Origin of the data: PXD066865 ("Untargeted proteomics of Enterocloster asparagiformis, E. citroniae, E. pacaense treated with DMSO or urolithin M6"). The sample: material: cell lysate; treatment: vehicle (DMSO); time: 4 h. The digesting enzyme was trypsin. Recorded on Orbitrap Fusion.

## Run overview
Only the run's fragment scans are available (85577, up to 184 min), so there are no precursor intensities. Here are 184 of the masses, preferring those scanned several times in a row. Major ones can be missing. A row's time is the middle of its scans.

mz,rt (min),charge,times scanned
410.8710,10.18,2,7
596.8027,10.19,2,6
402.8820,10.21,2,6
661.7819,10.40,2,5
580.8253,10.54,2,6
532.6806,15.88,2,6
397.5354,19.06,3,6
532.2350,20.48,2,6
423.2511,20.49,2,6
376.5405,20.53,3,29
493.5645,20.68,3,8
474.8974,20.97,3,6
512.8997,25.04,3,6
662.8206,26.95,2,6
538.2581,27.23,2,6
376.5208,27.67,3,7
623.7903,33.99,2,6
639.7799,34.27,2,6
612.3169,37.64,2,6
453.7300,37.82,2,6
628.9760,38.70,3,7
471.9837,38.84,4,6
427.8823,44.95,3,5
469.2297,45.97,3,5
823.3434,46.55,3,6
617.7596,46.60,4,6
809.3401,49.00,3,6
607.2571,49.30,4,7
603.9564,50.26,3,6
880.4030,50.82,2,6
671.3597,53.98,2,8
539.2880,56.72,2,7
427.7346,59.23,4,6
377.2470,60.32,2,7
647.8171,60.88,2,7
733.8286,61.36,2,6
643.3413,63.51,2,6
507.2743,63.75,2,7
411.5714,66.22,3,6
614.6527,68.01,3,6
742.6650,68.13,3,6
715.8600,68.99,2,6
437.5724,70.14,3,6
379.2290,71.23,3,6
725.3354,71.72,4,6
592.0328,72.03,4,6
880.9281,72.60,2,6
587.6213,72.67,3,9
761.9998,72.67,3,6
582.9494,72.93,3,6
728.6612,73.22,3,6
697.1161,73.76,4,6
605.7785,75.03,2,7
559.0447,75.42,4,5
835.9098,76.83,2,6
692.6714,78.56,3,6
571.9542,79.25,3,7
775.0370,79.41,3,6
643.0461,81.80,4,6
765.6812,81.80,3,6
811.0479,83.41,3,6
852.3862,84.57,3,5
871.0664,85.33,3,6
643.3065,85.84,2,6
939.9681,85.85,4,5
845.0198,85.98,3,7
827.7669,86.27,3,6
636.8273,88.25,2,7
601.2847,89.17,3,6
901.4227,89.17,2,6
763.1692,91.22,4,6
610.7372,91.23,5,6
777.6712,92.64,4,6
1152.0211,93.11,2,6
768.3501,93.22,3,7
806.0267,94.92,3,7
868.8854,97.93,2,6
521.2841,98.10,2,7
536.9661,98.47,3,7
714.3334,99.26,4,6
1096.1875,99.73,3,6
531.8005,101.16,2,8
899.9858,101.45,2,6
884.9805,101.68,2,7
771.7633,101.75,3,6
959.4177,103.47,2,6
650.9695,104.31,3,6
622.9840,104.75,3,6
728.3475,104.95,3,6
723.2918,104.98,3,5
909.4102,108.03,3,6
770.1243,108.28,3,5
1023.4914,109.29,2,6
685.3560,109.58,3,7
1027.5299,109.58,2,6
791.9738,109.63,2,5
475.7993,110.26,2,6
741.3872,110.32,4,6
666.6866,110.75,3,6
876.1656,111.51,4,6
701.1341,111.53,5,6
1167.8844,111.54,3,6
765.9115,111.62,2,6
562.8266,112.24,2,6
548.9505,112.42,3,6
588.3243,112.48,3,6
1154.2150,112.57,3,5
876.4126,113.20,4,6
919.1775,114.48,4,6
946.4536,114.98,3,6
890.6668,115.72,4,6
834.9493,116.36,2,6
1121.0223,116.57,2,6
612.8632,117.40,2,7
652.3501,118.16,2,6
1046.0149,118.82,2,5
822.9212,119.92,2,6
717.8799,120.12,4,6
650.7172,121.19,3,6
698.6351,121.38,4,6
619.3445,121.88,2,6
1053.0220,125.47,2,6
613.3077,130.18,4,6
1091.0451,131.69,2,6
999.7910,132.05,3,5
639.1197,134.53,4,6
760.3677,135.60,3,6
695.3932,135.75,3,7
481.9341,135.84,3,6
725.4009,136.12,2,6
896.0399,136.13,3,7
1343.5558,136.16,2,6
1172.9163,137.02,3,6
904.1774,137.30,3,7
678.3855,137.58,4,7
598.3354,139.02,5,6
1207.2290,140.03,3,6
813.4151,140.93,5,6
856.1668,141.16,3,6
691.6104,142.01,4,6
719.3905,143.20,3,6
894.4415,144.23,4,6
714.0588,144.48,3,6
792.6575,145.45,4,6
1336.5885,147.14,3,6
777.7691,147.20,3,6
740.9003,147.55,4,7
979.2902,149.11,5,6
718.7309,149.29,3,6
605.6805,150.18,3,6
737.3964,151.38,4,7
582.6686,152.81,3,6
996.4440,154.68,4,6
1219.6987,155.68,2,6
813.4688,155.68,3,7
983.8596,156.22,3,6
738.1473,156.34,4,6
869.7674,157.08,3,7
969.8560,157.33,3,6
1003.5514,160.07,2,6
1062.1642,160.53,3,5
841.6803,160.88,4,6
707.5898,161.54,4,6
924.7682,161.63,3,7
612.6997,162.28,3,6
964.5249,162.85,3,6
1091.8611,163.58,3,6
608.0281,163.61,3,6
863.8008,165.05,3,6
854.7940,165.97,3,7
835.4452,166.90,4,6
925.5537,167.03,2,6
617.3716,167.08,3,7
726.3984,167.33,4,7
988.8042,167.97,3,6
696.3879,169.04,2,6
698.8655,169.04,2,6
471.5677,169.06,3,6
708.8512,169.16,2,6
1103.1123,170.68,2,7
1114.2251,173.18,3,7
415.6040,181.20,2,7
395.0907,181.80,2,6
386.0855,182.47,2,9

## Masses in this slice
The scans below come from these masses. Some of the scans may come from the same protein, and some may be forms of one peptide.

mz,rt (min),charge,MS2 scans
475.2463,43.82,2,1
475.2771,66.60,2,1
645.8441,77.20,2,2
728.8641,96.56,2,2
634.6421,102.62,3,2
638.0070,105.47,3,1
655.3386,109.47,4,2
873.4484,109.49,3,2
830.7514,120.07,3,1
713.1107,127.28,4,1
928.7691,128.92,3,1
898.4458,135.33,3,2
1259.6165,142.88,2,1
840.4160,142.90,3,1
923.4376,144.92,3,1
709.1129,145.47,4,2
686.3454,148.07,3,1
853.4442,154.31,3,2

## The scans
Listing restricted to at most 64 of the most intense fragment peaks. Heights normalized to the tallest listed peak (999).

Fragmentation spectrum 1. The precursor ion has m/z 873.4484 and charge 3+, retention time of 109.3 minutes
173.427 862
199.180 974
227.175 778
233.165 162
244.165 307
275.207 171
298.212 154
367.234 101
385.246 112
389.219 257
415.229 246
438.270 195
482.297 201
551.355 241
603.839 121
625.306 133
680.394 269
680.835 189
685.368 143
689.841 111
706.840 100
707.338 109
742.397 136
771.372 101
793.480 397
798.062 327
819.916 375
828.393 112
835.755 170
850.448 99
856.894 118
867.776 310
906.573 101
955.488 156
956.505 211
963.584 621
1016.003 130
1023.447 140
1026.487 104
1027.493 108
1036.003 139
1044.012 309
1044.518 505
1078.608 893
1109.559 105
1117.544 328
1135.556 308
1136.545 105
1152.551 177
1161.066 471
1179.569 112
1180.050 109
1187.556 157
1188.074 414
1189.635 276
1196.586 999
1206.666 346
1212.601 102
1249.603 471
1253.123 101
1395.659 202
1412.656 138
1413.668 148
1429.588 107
Assignments: y2 (275.207) | y3 (438.270) | y4 (551.355) | y5 (680.394) | y6 (793.480) | y7 (906.573) | y8 (963.584) | y8++ (482.297) | y9 (1078.608) | y10 (1206.666) | y10++ (603.839) | y11++ (685.368) | y12++ (742.397) | y18++ (1044.012) | y19++ (1117.544) | y20++ (1161.066) | y21++ (1196.586) | y21+++ (798.062) | y22++ (1253.123) | y22+++ (835.755) | b2 (227.175) | b3 (298.212) | b4 (385.246) | b11 (1135.556) | b12 (1249.603) | b12++ (625.306) | b13 (1412.656) | b13++ (706.840) | b15++ (828.393) | b16++ (856.894) | y10-NH3 (1189.635) | y20-NH3++ (1152.551) | y21-NH3++ (1188.074) | b4-H2O (367.234) | b13-NH3 (1395.659) | a2 (199.180) | prec-NH3+++ (867.776) | b13++ iso1 (707.338) | y18++ iso1 (1044.518) | b13 iso1 (1413.668)
Call: LLASFGKDTSDNYQDGLLELYKK - 99%
Source protein: DNA-directed RNA polymerase subunit beta (rpoB, A0ABV1DAL2, Enterocloster hominis)

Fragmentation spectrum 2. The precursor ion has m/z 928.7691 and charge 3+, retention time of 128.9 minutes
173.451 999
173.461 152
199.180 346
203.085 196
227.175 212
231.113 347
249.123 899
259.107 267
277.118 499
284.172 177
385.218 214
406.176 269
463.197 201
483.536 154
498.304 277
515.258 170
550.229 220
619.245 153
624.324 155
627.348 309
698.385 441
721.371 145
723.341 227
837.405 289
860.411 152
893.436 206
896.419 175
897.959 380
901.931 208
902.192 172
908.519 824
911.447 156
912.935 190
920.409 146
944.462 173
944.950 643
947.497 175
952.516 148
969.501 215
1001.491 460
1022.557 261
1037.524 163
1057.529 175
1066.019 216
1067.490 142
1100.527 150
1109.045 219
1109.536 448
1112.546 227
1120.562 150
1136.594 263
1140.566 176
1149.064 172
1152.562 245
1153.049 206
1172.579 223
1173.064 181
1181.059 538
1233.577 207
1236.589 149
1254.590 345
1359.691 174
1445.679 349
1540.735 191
Assignments: y2 (284.172) | y3 (385.218) | y4 (498.304) | y5 (627.348) | y6 (698.385) | y8 (908.519) | y9 (1022.557) | y10 (1136.594) | y14++ (837.405) | y16++ (944.950) | y17++ (1001.491) | y19++ (1109.045) | y20++ (1152.562) | y21++ (1181.059) | y22++ (1254.590) | b2 (277.118) | b8 (896.419) | y11-NH3++ (624.324) | y19-NH3++ (1100.527) | y21-CH4SO++ (1149.064) | b2-H2O (259.107) | b3-H2O (406.176) | b4-H2O (463.197) | b5-H2O (550.229) | a2 (249.123)
Call: EFFGSSQLSQFM(+15.99)DQNNPLAELTHK - 99%
Source protein: DNA-directed RNA polymerase subunit beta (rpoB, A0ABV1DAL2, Enterocloster hominis)

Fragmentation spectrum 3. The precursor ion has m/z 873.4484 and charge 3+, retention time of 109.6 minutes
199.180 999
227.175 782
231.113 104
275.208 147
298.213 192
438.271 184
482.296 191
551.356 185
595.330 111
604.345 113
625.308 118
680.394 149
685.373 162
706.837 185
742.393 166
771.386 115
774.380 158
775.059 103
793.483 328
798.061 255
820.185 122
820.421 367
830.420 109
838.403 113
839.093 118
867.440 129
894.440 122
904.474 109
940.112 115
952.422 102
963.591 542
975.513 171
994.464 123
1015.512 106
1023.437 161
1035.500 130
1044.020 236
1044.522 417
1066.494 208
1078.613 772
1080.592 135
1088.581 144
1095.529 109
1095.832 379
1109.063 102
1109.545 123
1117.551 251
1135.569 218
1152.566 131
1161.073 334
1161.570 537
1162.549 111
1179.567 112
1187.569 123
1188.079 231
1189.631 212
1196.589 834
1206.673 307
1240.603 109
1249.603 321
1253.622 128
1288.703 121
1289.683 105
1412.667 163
The same precursor as scan 1 and at about the same time. Recurring here: that scan's y10, y11++, y12++, y18++, y19++, y20++, y21++ and y21+++.
Assignments: y2 (275.208) | y3 (438.271) | y4 (551.356) | y5 (680.394) | y6 (793.483) | y8 (963.591) | y8++ (482.296) | y9 (1078.613) | y10 (1206.673) | y11++ (685.373) | y12++ (742.393) | y17++ (1015.512) | y18++ (1044.020) | y19++ (1117.551) | y20++ (1161.073) | y20+++ (774.380) | y21++ (1196.589) | y21+++ (798.061) | b2 (227.175) | b3 (298.213) | b11 (1135.569) | b12 (1249.603) | b12++ (625.308) | b13 (1412.667) | b13++ (706.837) | y10-NH3 (1189.631) | y10-NH3++ (595.330) | y18-NH3++ (1035.500) | y20-NH3++ (1152.566) | y21-H2O++ (1187.569) | y21-NH3++ (1188.079) | a2 (199.180) | prec-H2O+++ (867.440) | y18++ iso1 (1044.522) | y20++ iso1 (1161.570)
Call: LLASFGKDTSDNYQDGLLELYKK - 99%
Source protein: DNA-directed RNA polymerase subunit beta (rpoB, A0ABV1DAL2, Enterocloster hominis)

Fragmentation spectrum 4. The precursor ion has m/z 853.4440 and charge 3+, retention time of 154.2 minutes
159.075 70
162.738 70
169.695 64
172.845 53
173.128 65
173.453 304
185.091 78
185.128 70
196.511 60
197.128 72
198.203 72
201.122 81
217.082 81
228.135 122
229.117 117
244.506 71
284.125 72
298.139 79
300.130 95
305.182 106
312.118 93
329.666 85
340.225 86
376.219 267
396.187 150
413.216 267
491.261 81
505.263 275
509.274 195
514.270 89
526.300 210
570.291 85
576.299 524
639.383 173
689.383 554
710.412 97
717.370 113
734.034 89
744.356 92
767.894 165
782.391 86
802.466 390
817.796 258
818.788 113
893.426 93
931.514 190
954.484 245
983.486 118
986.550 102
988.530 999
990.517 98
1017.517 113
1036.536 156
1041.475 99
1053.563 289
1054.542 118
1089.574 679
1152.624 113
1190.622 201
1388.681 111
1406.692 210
Assignments: y3 (305.182) | y4 (376.219) | y5 (505.263) | y6 (576.299) | y7 (689.383) | y8 (802.466) | y9 (931.514) | y10 (988.530) | y11 (1089.574) | y12 (1190.622) | y14 (1406.692) | b2 (228.135) | b4 (413.216) | b5 (526.300) | b6 (639.383) | b7 (710.412) | b9 (954.484) | b10 (1053.563) | b11 (1152.624) | y14-H2O (1388.681) | b4-NH3 (396.187) | b5-NH3 (509.274) | b10-NH3 (1036.536) | TG internal (159.075) | LA internal (185.128) | DT internal (217.082) | NGQ internal (300.130)
Call: LNGQILAEDVVDTTTGEILAEAGTK - 99%
Source protein: DNA-directed RNA polymerase subunit beta (rpoB, A0ABV1DAL2, Enterocloster hominis)

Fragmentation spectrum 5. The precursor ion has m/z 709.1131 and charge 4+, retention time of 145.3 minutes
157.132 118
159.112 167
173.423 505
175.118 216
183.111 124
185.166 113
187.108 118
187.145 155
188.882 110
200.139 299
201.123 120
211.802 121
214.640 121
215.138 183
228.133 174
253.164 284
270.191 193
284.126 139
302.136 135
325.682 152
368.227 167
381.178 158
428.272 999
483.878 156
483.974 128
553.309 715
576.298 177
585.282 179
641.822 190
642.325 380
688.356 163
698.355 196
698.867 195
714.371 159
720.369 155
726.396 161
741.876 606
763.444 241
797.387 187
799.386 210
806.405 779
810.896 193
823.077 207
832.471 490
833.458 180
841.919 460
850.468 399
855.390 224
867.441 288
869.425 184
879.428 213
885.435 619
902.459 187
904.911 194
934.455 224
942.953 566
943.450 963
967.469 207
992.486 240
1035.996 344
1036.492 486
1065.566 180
Assignments: y1 (175.118) | y3 (428.272) | y3++ (214.640) | y9++ (585.282) | y10++ (641.822) | y11++ (698.355) | y12++ (741.876) | y13++ (806.405) | y14++ (841.919) | y15++ (885.435) | y16++ (942.953) | y17++ (992.486) | y18++ (1035.996) | y22+++ (823.077) | b2 (270.191) | b5 (553.309) | b6++ (325.682) | b7 (763.444) | b8 (850.468) | b11++ (576.298) | y13-H2O++ (797.387) | b2-NH3 (253.164) | b8-H2O (832.471) | b8-NH3 (833.458) | SV-CO internal (159.112) | LS-H2O internal (183.111) | SV internal (187.108) | LN-CO internal (200.139) | LS internal (201.123) | LN internal (228.133) | PGE internal (284.126) | SVD internal (302.136) | PGEP internal (381.178) | y16++ iso1 (943.450) | y18++ iso1 (1036.492)
Call: IRPGEPLSVDSAESLLNSMFFDPRR - 99%
Source protein: DNA-directed RNA polymerase subunit beta (rpoB, A0ABV1DAL2, Enterocloster hominis)

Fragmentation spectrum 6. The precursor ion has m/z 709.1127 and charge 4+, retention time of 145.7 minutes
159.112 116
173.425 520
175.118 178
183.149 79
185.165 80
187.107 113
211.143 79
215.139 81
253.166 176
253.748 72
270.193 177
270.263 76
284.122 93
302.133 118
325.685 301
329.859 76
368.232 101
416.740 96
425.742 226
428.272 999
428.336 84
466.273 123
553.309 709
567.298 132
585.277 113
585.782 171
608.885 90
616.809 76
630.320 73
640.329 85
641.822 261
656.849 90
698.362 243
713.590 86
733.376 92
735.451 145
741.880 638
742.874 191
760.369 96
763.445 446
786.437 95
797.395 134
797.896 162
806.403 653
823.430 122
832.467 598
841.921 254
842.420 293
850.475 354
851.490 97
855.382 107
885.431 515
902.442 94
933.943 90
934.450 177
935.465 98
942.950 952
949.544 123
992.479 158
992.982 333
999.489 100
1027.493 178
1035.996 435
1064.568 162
Same precursor as scan 5 and at about the same time. The peaks in common include scan 5's y11++, y12++, y13++, y14++, y15++, y16++, y17++ and y18++.
Assignments: y1 (175.118) | y3 (428.272) | y9++ (585.277) | y10++ (641.822) | y11++ (698.362) | y12++ (741.880) | y13++ (806.403) | y14++ (841.921) | y15++ (885.431) | y16++ (942.950) | y17++ (992.479) | y18++ (1035.996) | b2 (270.193) | b5 (553.309) | b6++ (325.685) | b7 (763.445) | b8 (850.475) | b8++ (425.742) | b9 (949.544) | b10 (1064.568) | y12-NH3++ (733.376) | y13-H2O++ (797.395) | y13-NH3++ (797.896) | y16-H2O++ (933.943) | y18-NH3++ (1027.493) | b2-NH3 (253.166) | b8-H2O (832.467) | b8-H2O++ (416.740) | b9-H2O++ (466.273) | b11-H2O++ (567.298) | a7 (735.451) | SV-CO internal (159.112) | PL-CO internal (183.149) | SV internal (187.107) | PL internal (211.143) | PGE internal (284.122) | SVD internal (302.133) | y14++ iso1 (842.420) | y16-H2O++ iso1 (934.450) | y17++ iso1 (992.982)
Call: IRPGEPLSVDSAESLLNSMFFDPRR - 99%
Source protein: DNA-directed RNA polymerase subunit beta (rpoB, A0ABV1DAL2, Enterocloster hominis)

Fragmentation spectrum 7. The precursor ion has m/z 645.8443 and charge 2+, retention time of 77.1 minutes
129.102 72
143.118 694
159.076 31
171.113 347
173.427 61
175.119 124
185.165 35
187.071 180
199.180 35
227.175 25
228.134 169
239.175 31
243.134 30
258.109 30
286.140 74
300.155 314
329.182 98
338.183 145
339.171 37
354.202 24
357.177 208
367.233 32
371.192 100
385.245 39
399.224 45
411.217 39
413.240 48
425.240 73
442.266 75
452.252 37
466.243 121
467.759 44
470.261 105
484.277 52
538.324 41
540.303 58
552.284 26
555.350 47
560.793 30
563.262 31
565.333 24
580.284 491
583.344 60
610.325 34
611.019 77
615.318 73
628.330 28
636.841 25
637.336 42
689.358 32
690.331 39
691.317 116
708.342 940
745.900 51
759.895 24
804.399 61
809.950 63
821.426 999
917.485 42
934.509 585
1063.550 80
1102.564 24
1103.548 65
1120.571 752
Assignments: y1 (175.119) | y2 (338.183) | y3 (466.243) | y4 (580.284) | y5 (708.342) | y6 (821.426) | y6++ (411.217) | y7 (934.509) | y7++ (467.759) | y8 (1063.550) | y9 (1120.571) | y9++ (560.793) | y10++ (610.325) | b2 (171.113) | b3 (228.134) | b4 (357.177) | b5 (470.261) | b6 (583.344) | y4-NH3 (563.262) | y5-NH3 (691.317) | y6-NH3 (804.399) | y7-NH3 (917.485) | y9-H2O (1102.564) | y9-NH3 (1103.548) | b5-H2O (452.252) | b6-H2O (565.333) | a2 (143.118) | a4 (329.182) | a5 (442.266) | a6 (555.350) | prec-H2O++ (636.841) | prec-NH3++ (637.336) | GE-CO internal (159.076) | GE internal (187.071) | LL-CO internal (199.180) | LL internal (227.175) | EL internal (243.134) | VGE internal (286.140) | GEL internal (300.155) | VGEL internal (399.224) | GELL internal (413.240) | ELLQ internal (484.277)
Call: AVGELLQNQYR - 99%
Source protein: DNA-directed RNA polymerase subunit beta (rpoB, A0ABV1DAL2, Enterocloster hominis)

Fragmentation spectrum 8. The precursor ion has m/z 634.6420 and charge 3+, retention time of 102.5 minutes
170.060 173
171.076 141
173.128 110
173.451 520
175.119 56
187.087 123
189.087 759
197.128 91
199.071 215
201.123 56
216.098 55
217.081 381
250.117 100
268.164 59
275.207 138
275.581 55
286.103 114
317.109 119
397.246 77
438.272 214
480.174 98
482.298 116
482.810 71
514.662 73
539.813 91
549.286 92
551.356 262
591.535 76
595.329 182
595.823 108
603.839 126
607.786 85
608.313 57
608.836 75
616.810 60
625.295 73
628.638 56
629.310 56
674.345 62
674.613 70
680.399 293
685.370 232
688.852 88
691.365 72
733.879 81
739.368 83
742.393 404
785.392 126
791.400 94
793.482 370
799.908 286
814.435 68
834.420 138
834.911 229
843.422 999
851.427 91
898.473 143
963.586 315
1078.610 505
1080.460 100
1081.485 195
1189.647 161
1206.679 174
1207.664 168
Relative to scan 1, this peptide measures about 716.42 Da lighter. The peaks in common include that scan's y6, y8, y8++, y9, y10, y10++, y11++ and y12++.
Assignments: y2 (275.207) | y3 (438.272) | y4 (551.356) | y5 (680.399) | y6 (793.482) | y6++ (397.246) | y8 (963.586) | y8++ (482.298) | y9 (1078.610) | y9++ (539.813) | y10 (1206.679) | y10++ (603.839) | y11++ (685.370) | y12++ (742.393) | y13++ (799.908) | y14++ (843.422) | b2 (217.081) | y10-NH3 (1189.647) | y10-NH3++ (595.329) | y12-NH3++ (733.879) | y13-NH3++ (791.400) | y14-H2O++ (834.420) | y14-NH3++ (834.911) | b2-H2O (199.071) | b3-H2O (286.103) | a2 (189.087) | prec-H2O+++ (628.638) | SDN internal (317.109) | SDNY internal (480.174)
Call: DTSDNYQDGLLELYKK - 99%
Source protein: DNA-directed RNA polymerase subunit beta (rpoB, A0ABV1DAL2, Enterocloster hominis)

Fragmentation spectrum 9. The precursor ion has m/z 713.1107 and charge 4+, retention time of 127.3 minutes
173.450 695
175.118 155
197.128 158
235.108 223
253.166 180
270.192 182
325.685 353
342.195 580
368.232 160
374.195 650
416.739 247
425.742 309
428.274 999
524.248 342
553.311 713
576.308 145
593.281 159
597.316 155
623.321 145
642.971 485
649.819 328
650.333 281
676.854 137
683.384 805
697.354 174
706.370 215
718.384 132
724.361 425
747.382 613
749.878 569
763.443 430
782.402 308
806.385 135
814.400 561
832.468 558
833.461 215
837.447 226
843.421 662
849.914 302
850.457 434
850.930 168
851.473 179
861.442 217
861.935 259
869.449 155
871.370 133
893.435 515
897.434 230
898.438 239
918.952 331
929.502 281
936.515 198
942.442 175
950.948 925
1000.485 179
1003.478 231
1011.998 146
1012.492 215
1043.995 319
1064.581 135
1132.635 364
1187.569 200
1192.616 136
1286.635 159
Relative to scan 5, this peptide measures about 15.99 Da heavier. Recurring here: scan 5's b2, b5, b6++, b7, b11++, y1 and y3. Shifted by that mass, divided by the ion's charge: that scan's y9++ to 593.281, y10++ to 649.819, y12++ to 749.878, y13++ to 814.400, y14++ to 849.914.
Assignments: y1 (175.118) | y3 (428.274) | y6 (837.447) | y9++ (593.281) | y10++ (649.819) | y11++ (706.370) | y12++ (749.878) | y13++ (814.400) | y14++ (849.914) | y15++ (893.435) | y16++ (950.948) | y17++ (1000.485) | y18++ (1043.995) | b2 (270.192) | b5 (553.311) | b6++ (325.685) | b7 (763.443) | b8++ (425.742) | b10 (1064.581) | b11++ (576.308) | y11-H2O++ (697.354) | y13-CH4SO++ (782.402) | y16-CH4SO++ (918.952) | y16-NH3++ (942.442) | y18-CH4SO++ (1011.998) | b2-NH3 (253.166) | b8-H2O (832.468) | b8-NH3 (833.461) | b8-H2O++ (416.739) | y18-CH4SO++ iso1 (1012.492)
Call: IRPGEPLSVDSAESLLNSM(+15.99)FFDPRR - 99%
Source protein: DNA-directed RNA polymerase subunit beta (rpoB, A0ABV1DAL2, Enterocloster hominis)

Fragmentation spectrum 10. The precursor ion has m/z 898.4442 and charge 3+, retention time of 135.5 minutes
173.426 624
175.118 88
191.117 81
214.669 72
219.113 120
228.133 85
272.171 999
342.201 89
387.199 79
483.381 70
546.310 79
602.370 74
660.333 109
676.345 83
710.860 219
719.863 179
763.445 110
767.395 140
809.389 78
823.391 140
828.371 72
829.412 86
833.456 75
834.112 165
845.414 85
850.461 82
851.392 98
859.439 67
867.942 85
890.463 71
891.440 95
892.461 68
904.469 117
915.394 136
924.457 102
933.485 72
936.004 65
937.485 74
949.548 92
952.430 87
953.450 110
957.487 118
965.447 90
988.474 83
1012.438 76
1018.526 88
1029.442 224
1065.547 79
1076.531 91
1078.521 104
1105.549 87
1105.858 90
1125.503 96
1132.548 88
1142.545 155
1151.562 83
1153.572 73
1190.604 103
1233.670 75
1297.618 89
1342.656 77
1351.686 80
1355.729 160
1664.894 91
Against scan 9, the neutral mass is about 156.10 Da lighter. Recurring here: that scan's b7 and y1. Shifted by that mass: that scan's y3 to 272.171 (y2 here).
Assignments: y1 (175.118) | y2 (272.171) | y3 (387.199) | y6 (828.371) | y7 (915.394) | y8 (1029.442) | y9 (1142.545) | y11 (1342.656) | b7 (763.445) | b9 (949.548) | b13 (1351.686) | b13++ (676.345) | b14++ (719.863) | b16 (1664.894) | b18++ (933.485) | y8-CH4SO (965.447) | y8-NH3 (1012.438) | y9-NH3 (1125.503) | b8-NH3 (833.456) | b14-H2O++ (710.860) | b15-H2O++ (767.395) | LN internal (228.133)
Call: IRPGEPLSVDSAESLLNSM(+15.99)FFDPR - 99%
Source protein: DNA-directed RNA polymerase subunit beta (rpoB, A0ABV1DAL2, Enterocloster hominis)

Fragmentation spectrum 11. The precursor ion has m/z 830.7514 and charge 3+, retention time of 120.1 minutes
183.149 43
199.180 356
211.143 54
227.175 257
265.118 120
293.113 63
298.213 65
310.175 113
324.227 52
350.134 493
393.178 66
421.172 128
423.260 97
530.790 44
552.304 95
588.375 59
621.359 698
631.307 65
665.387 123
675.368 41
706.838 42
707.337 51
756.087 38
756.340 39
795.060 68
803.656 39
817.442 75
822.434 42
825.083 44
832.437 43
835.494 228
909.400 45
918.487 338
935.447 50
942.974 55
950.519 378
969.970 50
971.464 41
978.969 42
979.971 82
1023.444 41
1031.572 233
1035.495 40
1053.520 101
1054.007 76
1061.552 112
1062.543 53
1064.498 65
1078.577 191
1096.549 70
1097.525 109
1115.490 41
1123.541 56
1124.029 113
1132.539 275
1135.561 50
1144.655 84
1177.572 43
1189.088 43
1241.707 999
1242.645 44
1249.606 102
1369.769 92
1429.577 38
Compared with scan 1, this peptide measures about 128.09 Da lighter. Recurring here: scan 1's b2, b3, b11, b12 and b13++. Shifted by that mass: that scan's y3 to 310.175 (y2 here), y4 to 423.260 (y3 here), y5 to 552.304 (y4 here), y6 to 665.387 (y5 here), y8 to 835.494 (y7 here).
Assignments: y2 (310.175) | y3 (423.260) | y4 (552.304) | y5 (665.387) | y7 (835.494) | y8 (950.519) | y9 (1078.577) | y17++ (979.971) | y20++ (1132.539) | y21++ (1189.088) | b2 (227.175) | b3 (298.213) | b11 (1135.561) | b12 (1249.606) | b13++ (706.838) | b18++ (969.970) | y9-NH3 (1061.552) | y9-H2O++ (530.790) | y17-NH3++ (971.464) | y20-H2O++ (1123.541) | y20-NH3++ (1124.029) | a2 (199.180) | prec-NH3+++ (825.083) | b13++ iso1 (707.337)
Call: LLASFGKDTSDNYQDGLLELYK - 99%
Source protein: DNA-directed RNA polymerase subunit beta (rpoB, A0ABV1DAL2, Enterocloster hominis)

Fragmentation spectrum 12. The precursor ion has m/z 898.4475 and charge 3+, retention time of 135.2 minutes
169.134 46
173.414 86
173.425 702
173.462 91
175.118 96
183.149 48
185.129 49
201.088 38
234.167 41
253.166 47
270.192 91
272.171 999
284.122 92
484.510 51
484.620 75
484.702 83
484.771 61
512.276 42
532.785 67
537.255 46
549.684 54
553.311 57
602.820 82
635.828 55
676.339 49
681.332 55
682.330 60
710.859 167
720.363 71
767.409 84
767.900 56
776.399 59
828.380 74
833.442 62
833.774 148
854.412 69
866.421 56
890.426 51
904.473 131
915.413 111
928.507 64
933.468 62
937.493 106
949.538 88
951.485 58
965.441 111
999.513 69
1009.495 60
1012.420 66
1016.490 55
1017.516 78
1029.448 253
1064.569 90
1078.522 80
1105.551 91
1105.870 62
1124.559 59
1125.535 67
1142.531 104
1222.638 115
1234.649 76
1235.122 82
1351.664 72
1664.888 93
The same precursor as scan 10 and at about the same time. Recurring here: that scan's b16, b18++, y1, y2, y6, y7, y8 and y9.
Assignments: y1 (175.118) | y2 (272.171) | y5 (681.332) | y6 (828.380) | y7 (915.413) | y8 (1029.448) | y9 (1142.531) | b2 (270.192) | b5 (553.311) | b9 (949.538) | b10 (1064.569) | b10++ (532.785) | b12 (1222.638) | b13 (1351.664) | b13++ (676.339) | b15++ (776.399) | b16 (1664.888) | b18++ (933.468) | y8-CH4SO (965.441) | y8-NH3 (1012.420) | y9-CH4SO (1078.522) | b2-NH3 (253.166) | b8-NH3 (833.442) | b12-H2O++ (602.820) | b14-H2O++ (710.859) | b15-H2O++ (767.409) | b15-NH3++ (767.900) | AE internal (201.088) | PGE internal (284.122)
Call: IRPGEPLSVDSAESLLNSM(+15.99)FFDPR - 99%
Source protein: DNA-directed RNA polymerase subunit beta (rpoB, A0ABV1DAL2, Enterocloster hominis)

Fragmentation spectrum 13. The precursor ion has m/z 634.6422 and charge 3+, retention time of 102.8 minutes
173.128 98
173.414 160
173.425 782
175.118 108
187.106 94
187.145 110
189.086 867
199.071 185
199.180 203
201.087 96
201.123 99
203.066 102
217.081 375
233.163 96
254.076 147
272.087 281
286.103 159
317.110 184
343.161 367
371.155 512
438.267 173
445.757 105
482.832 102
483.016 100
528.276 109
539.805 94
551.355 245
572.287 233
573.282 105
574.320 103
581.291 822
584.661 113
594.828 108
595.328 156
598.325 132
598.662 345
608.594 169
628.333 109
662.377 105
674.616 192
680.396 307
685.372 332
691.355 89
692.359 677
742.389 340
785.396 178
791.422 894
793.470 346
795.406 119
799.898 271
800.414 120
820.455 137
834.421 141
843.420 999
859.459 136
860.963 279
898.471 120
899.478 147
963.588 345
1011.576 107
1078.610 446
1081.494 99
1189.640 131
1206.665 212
The same precursor as scan 8 and at about the same time. Recurring here: scan 8's y8, y9, y9++, y10, y11++, y12++, y13++ and y14++.
Assignments: y3 (438.267) | y4 (551.355) | y5 (680.396) | y6 (793.470) | y8 (963.588) | y9 (1078.610) | y9++ (539.805) | y10 (1206.665) | y11++ (685.372) | y12++ (742.389) | y13++ (799.898) | y14++ (843.420) | b2 (217.081) | y5-H2O (662.377) | y10-NH3 (1189.640) | y10-H2O++ (594.828) | y10-NH3++ (595.328) | y14-H2O++ (834.421) | b2-H2O (199.071) | b3-H2O (286.103) | a2 (189.086) | SD internal (203.066) | SDN internal (317.110)
Call: DTSDNYQDGLLELYKK - 99%
Source protein: DNA-directed RNA polymerase subunit beta (rpoB, A0ABV1DAL2, Enterocloster hominis)

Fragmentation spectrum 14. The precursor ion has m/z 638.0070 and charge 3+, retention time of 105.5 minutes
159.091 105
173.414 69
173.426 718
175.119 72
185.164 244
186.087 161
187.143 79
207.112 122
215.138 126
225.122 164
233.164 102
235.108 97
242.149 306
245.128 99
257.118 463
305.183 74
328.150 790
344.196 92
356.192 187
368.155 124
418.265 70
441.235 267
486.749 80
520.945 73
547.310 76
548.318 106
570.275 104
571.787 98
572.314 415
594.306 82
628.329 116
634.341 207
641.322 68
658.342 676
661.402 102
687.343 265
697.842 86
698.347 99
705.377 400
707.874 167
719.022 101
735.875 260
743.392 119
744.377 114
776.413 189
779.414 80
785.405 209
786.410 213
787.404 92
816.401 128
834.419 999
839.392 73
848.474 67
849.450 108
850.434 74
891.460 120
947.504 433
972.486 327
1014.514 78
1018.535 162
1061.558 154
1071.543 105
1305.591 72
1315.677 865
Assignments: y5 (572.314) | y6 (687.343) | y7 (786.410) | y8 (972.486) | y8++ (486.749) | y9 (1071.543) | y11 (1315.677) | y11++ (658.342) | y12++ (707.874) | y13++ (743.392) | b2 (242.149) | b3 (356.192) | y16-NH3++ (891.460) | b2-NH3 (225.122) | VPF internal (344.196) | imm(W) (159.091)
Call: IQNAAVPFVWVDGPDRK - 99%
Source protein: DNA-directed RNA polymerase subunit beta (rpoB, A0ABV1DAL2, Enterocloster hominis)

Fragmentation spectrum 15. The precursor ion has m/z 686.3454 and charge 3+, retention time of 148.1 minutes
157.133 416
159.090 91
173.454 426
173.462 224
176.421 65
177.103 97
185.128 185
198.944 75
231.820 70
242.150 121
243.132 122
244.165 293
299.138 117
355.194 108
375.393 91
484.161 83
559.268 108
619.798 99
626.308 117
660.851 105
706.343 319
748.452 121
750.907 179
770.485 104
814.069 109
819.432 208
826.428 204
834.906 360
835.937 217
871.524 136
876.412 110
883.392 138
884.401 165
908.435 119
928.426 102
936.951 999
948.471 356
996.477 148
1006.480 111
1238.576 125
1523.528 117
Assignments: y2 (244.165) | y5 (559.268) | y6 (706.343) | y7 (819.432) | y8 (948.471) | y15++ (834.906) | y16++ (908.435) | y17++ (936.951) | b2 (185.128) | b3 (242.150) | b9 (883.392) | b10 (996.477) | y3-H2O (355.194) | y17-NH3++ (928.426) | a2 (157.133) | LE internal (243.132)
Call: ALGFGTNAEILELFGEEPK plus a sodium ion in place of a proton (+21.982 Da), site not determined - 90%
Source protein: DNA-directed RNA polymerase subunit beta (rpoB, A0ABV1DAL2, Enterocloster hominis)

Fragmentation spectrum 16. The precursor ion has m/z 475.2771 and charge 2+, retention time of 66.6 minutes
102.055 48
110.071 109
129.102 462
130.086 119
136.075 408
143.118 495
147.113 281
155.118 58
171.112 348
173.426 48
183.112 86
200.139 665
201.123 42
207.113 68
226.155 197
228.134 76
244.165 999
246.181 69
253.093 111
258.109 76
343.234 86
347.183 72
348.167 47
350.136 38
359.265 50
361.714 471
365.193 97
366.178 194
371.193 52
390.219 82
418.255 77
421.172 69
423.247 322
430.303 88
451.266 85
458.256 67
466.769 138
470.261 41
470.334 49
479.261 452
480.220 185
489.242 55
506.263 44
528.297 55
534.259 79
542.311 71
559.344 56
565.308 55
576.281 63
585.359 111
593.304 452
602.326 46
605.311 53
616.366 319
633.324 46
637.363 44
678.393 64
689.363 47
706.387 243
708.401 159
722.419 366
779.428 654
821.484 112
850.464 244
Assignments: y1 (147.113) | y2 (244.165) | y4 (470.334) | y5 (585.359) | y6 (722.419) | y6++ (361.714) | y7++ (418.255) | b2 (228.134) | b3 (365.193) | b4 (480.220) | b5 (593.304) | b6 (706.387) | y1-H2O (129.102) | y1-NH3 (130.086) | y2-H2O (226.155) | b3-H2O (347.183) | b3-NH3 (348.167) | b5-NH3 (576.281) | b6-NH3 (689.363) | a2 (200.139) | a5 (565.308) | a6 (678.393) | HD internal (253.093) | IHD internal (366.178) | IHDL internal (479.261) | imm(H) (110.071)
Call: NIHDLIPK - 99%
Source protein: DNA-directed RNA polymerase subunit beta (rpoB, A0ABV1DAL2, Enterocloster hominis)
Apparently also in the isolation window: VAYGEALVK, charge 2, m/z 475.27; its peaks: b2 (171.112) | y2 (246.181) | y3 (359.265) | y4 (430.303) | y5 (559.344) | y6 (616.366) | y7 (779.428) | y8 (850.464)

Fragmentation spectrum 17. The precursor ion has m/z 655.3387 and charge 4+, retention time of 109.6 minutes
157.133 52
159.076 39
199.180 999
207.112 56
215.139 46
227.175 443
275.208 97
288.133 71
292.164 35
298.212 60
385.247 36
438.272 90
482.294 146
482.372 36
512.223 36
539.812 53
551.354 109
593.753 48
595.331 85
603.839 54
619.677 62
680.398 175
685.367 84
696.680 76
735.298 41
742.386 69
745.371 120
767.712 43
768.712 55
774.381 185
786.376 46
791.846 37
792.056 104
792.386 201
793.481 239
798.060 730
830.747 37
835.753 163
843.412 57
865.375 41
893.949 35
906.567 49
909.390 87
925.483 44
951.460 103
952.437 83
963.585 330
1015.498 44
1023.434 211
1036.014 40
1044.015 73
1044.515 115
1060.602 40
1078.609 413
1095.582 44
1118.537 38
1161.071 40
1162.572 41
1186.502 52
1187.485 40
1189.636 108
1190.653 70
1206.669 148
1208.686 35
Same neutral mass as scan 1, in a different charge state and at about the same time. Shared peaks include that scan's y10, y10++, y11++, y12++, y18++, y20++, y21+++ and y22+++.
Assignments: y2 (275.208) | y3 (438.272) | y4 (551.354) | y5 (680.398) | y6 (793.481) | y7 (906.567) | y8 (963.585) | y8++ (482.294) | y9 (1078.609) | y9++ (539.812) | y10 (1206.669) | y10++ (603.839) | y11++ (685.367) | y12++ (742.386) | y14++ (843.412) | y15++ (893.949) | y16++ (951.460) | y17++ (1015.498) | y18++ (1044.015) | y19+++ (745.371) | y20++ (1161.071) | y20+++ (774.381) | y21+++ (798.060) | y22+++ (835.753) | b2 (227.175) | b3 (298.212) | b4 (385.247) | y9-H2O (1060.602) | y10-NH3 (1189.636) | y10-NH3++ (595.331) | b11-NH3 (1118.537) | a2 (199.180) | AS internal (159.076) | YK internal (292.164) | y18++ iso1 (1044.515)
Call: LLASFGKDTSDNYQDGLLELYKK - 99%
Source protein: DNA-directed RNA polymerase subunit beta (rpoB, A0ABV1DAL2, Enterocloster hominis)

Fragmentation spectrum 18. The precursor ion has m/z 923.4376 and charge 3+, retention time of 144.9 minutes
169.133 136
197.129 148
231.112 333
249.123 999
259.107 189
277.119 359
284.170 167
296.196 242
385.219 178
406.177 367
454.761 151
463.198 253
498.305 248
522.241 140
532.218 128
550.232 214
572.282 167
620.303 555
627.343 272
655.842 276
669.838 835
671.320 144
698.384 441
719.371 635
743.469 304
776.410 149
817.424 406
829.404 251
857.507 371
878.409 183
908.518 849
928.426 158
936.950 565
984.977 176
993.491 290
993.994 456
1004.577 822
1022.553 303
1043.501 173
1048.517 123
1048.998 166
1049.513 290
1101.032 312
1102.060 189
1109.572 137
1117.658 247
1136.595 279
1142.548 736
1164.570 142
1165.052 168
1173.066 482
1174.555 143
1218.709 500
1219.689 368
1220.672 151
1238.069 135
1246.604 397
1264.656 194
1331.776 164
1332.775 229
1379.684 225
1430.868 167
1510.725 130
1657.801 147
Compared with scan 2, the neutral mass is about 15.99 Da lighter. Recurring here: that scan's y2, y3, y4, y5, y6, y8, y9 and y10. Moved by the same mass, divided by the ion's charge: scan 2's y14++ to 829.404, y16++ to 936.950, y17++ to 993.491, y19++ to 1101.032, y21++ to 1173.066.
Assignments: y2 (284.170) | y3 (385.219) | y4 (498.305) | y5 (627.343) | y6 (698.384) | y8 (908.518) | y8++ (454.761) | y9 (1022.553) | y10 (1136.595) | y11 (1264.656) | y12 (1379.684) | y13 (1510.725) | y14 (1657.801) | y14++ (829.404) | y16++ (936.950) | y17++ (993.491) | y19++ (1101.032) | y21++ (1173.066) | y22++ (1246.604) | b2 (277.119) | y16-NH3++ (928.426) | y17-NH3++ (984.977) | y18-H2O++ (1048.517) | y18-NH3++ (1048.998) | y21-NH3++ (1164.570) | y22-NH3++ (1238.069) | b2-H2O (259.107) | b3-H2O (406.177) | b4-H2O (463.198) | b5-H2O (550.232) | b8-H2O (878.409) | a2 (249.123) | y17++ iso1 (993.994)
Call: EFFGSSQLSQFMDQNNPLAELTHK - 99%
Source protein: DNA-directed RNA polymerase subunit beta (rpoB, A0ABV1DAL2, Enterocloster hominis)

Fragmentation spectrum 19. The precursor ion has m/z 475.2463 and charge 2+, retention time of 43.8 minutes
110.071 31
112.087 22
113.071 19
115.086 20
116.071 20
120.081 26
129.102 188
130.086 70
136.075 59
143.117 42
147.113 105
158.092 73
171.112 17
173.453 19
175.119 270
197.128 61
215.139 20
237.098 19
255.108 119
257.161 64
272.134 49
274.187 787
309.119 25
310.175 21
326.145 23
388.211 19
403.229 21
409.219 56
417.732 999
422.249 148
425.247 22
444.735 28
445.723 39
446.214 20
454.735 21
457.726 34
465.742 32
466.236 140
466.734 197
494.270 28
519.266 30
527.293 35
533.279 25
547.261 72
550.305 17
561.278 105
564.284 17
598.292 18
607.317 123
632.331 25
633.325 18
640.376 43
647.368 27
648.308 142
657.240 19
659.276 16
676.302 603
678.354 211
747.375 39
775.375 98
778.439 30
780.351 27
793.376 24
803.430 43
Assignments: y1 (175.119) | y2 (274.187) | y3 (403.229) | y5 (607.317) | y6 (678.354) | y7++ (417.732) | b2 (272.134) | b5 (547.261) | b6 (676.302) | b7 (775.375) | y1-NH3 (158.092) | y2-NH3 (257.161) | y7-NH3++ (409.219) | b2-NH3 (255.108) | b3-NH3 (326.145) | b6-NH3 (659.276) | a5 (519.266) | a6 (648.308) | a7 (747.375) | prec-H2O++ (466.236) | prec-NH3++ (466.734) | imm(R-NH3) (112.087) | imm(F) (120.081)
Call: DRAGFEVR - 99%
Source protein: DNA-directed RNA polymerase subunit beta (rpoB, A0ABV1DAL2, Enterocloster hominis)

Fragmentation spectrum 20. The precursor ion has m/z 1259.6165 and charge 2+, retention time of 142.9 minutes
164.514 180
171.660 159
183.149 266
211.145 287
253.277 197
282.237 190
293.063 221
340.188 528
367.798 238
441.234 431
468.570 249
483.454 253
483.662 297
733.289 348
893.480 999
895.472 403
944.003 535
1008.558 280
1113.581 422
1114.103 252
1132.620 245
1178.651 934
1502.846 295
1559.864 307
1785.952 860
Assignments: y8 (895.472) | y9 (1008.558) | y11 (1178.651) | y14 (1502.846) | y15 (1559.864) | y17 (1785.952) | y17++ (893.480) | y18++ (944.003) | y21++ (1113.581) | b2 (293.063) | b6 (733.289) | PI-CO internal (183.149) | PI internal (211.145) | PIE internal (340.188) | PIET internal (441.234)
Call: MC[+58.0055]PIETPEGPNIGLINSLATYAR - 90%
Source protein: DNA-directed RNA polymerase subunit beta (rpoB, A0ABV1DAL2, Enterocloster hominis)

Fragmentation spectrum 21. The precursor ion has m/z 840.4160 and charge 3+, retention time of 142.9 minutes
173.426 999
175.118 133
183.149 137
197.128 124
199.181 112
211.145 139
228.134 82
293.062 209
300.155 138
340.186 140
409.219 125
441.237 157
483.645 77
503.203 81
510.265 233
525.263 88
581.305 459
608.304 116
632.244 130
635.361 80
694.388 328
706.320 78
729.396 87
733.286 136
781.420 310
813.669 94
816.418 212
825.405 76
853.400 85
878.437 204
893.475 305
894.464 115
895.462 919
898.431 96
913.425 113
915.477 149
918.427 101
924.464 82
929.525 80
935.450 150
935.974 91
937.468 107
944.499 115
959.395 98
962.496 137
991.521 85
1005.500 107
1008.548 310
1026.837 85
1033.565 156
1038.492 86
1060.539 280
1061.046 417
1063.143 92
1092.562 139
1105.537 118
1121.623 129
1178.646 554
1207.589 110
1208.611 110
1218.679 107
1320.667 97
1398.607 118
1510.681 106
Assignments: y1 (175.118) | y3 (409.219) | y4 (510.265) | y5 (581.305) | y6 (694.388) | y7 (781.420) | y8 (895.462) | y9 (1008.548) | y10 (1121.623) | y11 (1178.646) | y17++ (893.475) | b2 (293.062) | b4 (503.203) | b5 (632.244) | b6 (733.286) | b8 (959.395) | b14 (1510.681) | y8-NH3 (878.437) | y9-NH3 (991.521) | PI-CO internal (183.149) | PI internal (211.145) | NI internal (228.134) | PIE internal (340.186) | PIET internal (441.237) | PEGPNI internal (608.304)
Call: MC[+58.0055]PIETPEGPNIGLINSLATYAR selected as M+1 - 90%
Source protein: DNA-directed RNA polymerase subunit beta (rpoB, A0ABV1DAL2, Enterocloster hominis)

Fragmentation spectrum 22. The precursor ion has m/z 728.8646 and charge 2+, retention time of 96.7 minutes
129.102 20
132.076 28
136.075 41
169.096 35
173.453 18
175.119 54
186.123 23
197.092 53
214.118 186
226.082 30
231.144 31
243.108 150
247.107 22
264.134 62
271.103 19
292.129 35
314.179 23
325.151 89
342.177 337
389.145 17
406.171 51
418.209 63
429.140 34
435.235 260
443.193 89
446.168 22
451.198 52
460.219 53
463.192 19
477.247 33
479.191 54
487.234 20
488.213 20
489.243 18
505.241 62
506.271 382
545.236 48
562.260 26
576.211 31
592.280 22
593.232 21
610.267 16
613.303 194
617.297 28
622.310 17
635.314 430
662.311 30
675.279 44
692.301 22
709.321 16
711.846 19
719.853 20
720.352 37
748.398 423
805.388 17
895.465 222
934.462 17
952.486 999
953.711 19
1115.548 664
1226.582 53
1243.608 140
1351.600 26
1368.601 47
Assignments: y1 (175.119) | y3 (435.235) | y4 (506.271) | y5 (635.314) | y6 (748.398) | y7 (895.465) | y8 (952.486) | y9 (1115.548) | y10 (1243.608) | y10++ (622.310) | b2 (214.118) | b3 (342.177) | b4 (505.241) | b5 (562.260) | y3-NH3 (418.209) | y4-NH3 (489.243) | y5-H2O (617.297) | y10-NH3 (1226.582) | y10-H2O++ (613.303) | b2-NH3 (197.092) | b3-NH3 (325.151) | b4-H2O (487.234) | b4-NH3 (488.213) | b5-NH3 (545.236) | b6-NH3 (692.301) | b7-NH3 (805.388) | a2 (186.123) | a3 (314.179) | a4 (477.247) | prec-H2O++ (719.853) | prec-NH3++ (720.352) | AP internal (169.096) | NQ internal (243.108) | QY-CO internal (264.134) | QY internal (292.129) | NQY internal (406.171) | NQYG internal (463.192) | imm(Y) (136.075)
Call: VNQYGFIEAPYR - 98%
Source protein: DNA-directed RNA polymerase subunit beta (rpoB, A0ABV1DAL2, Enterocloster hominis)

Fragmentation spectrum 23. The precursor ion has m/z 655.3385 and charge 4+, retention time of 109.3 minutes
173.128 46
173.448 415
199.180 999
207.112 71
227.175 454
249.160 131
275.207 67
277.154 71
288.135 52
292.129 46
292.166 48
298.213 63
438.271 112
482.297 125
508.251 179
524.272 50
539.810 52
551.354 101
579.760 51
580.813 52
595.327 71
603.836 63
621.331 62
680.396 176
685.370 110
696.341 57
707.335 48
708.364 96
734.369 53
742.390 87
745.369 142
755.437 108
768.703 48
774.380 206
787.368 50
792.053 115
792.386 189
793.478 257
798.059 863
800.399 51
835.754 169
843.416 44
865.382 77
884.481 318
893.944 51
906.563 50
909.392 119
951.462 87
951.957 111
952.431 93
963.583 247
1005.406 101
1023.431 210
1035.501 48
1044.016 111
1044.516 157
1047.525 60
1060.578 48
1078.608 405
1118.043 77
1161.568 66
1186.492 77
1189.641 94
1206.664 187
The same precursor as scan 17 and at about the same time. Recurring here: that scan's y14++, y15++, y16++, y18++, y19+++, y20+++, y21+++ and y22+++.
Assignments: y2 (275.207) | y3 (438.271) | y4 (551.354) | y5 (680.396) | y6 (793.478) | y7 (906.563) | y8 (963.583) | y8++ (482.297) | y9 (1078.608) | y9++ (539.810) | y10 (1206.664) | y10++ (603.836) | y11++ (685.370) | y12++ (742.390) | y14++ (843.416) | y15++ (893.944) | y16++ (951.462) | y18++ (1044.016) | y18+++ (696.341) | y19+++ (745.369) | y20+++ (774.380) | y21+++ (798.059) | y22+++ (835.754) | b2 (227.175) | b3 (298.213) | y10-NH3 (1189.641) | y10-NH3++ (595.327) | y18-NH3++ (1035.501) | a2 (199.180) | LY-CO internal (249.160) | LY internal (277.154) | YQ internal (292.129) | YK internal (292.166) | y16++ iso1 (951.957) | y18++ iso1 (1044.516)
Call: LLASFGKDTSDNYQDGLLELYKK - 99%
Source protein: DNA-directed RNA polymerase subunit beta (rpoB, A0ABV1DAL2, Enterocloster hominis)

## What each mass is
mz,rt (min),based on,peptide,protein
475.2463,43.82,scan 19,DRAGFEVR,rpoB
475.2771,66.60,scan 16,NIHDLIPK,rpoB
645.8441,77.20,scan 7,AVGELLQNQYR,rpoB
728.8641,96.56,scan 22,VNQYGFIEAPYR,rpoB
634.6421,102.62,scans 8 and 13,DTSDNYQDGLLELYKK,rpoB
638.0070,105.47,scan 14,IQNAAVPFVWVDGPDRK,rpoB
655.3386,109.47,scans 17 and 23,LLASFGKDTSDNYQDGLLELYKK,rpoB
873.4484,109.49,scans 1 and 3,LLASFGKDTSDNYQDGLLELYKK,rpoB
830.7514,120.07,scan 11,LLASFGKDTSDNYQDGLLELYK,rpoB
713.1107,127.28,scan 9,IRPGEPLSVDSAESLLNSM(+15.99)FFDPRR,rpoB
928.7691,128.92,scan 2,EFFGSSQLSQFM(+15.99)DQNNPLAELTHK,rpoB
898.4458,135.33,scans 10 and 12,IRPGEPLSVDSAESLLNSM(+15.99)FFDPR,rpoB
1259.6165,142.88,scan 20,MC[+58.0055]PIETPEGPNIGLINSLATYAR,rpoB
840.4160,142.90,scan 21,MC[+58.0055]PIETPEGPNIGLINSLATYAR selected as M+1,rpoB
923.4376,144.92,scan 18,EFFGSSQLSQFMDQNNPLAELTHK,rpoB
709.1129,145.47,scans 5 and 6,IRPGEPLSVDSAESLLNSMFFDPRR,rpoB
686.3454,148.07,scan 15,"ALGFGTNAEILELFGEEPK plus a sodium ion in place of a proton (+21.982 Da), site not determined",rpoB
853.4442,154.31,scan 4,LNGQILAEDVVDTTTGEILAEAGTK,rpoB

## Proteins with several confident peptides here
- Scans 1, 2, 3, 4, 5, 6, 7, 8, 9, 10, 11, 12, 13, 14, 15, 16, 17, 18, 19, 20, 21, 22 and 23: 14 peptides of DNA-directed RNA polymerase subunit beta (rpoB, A0ABV1DAL2, Enterocloster hominis). These scans cover residues 202-268, 289-313, 322-338, 392-399, 436-446, 485-508, 522-529 and 539-573 of its 1296 residues.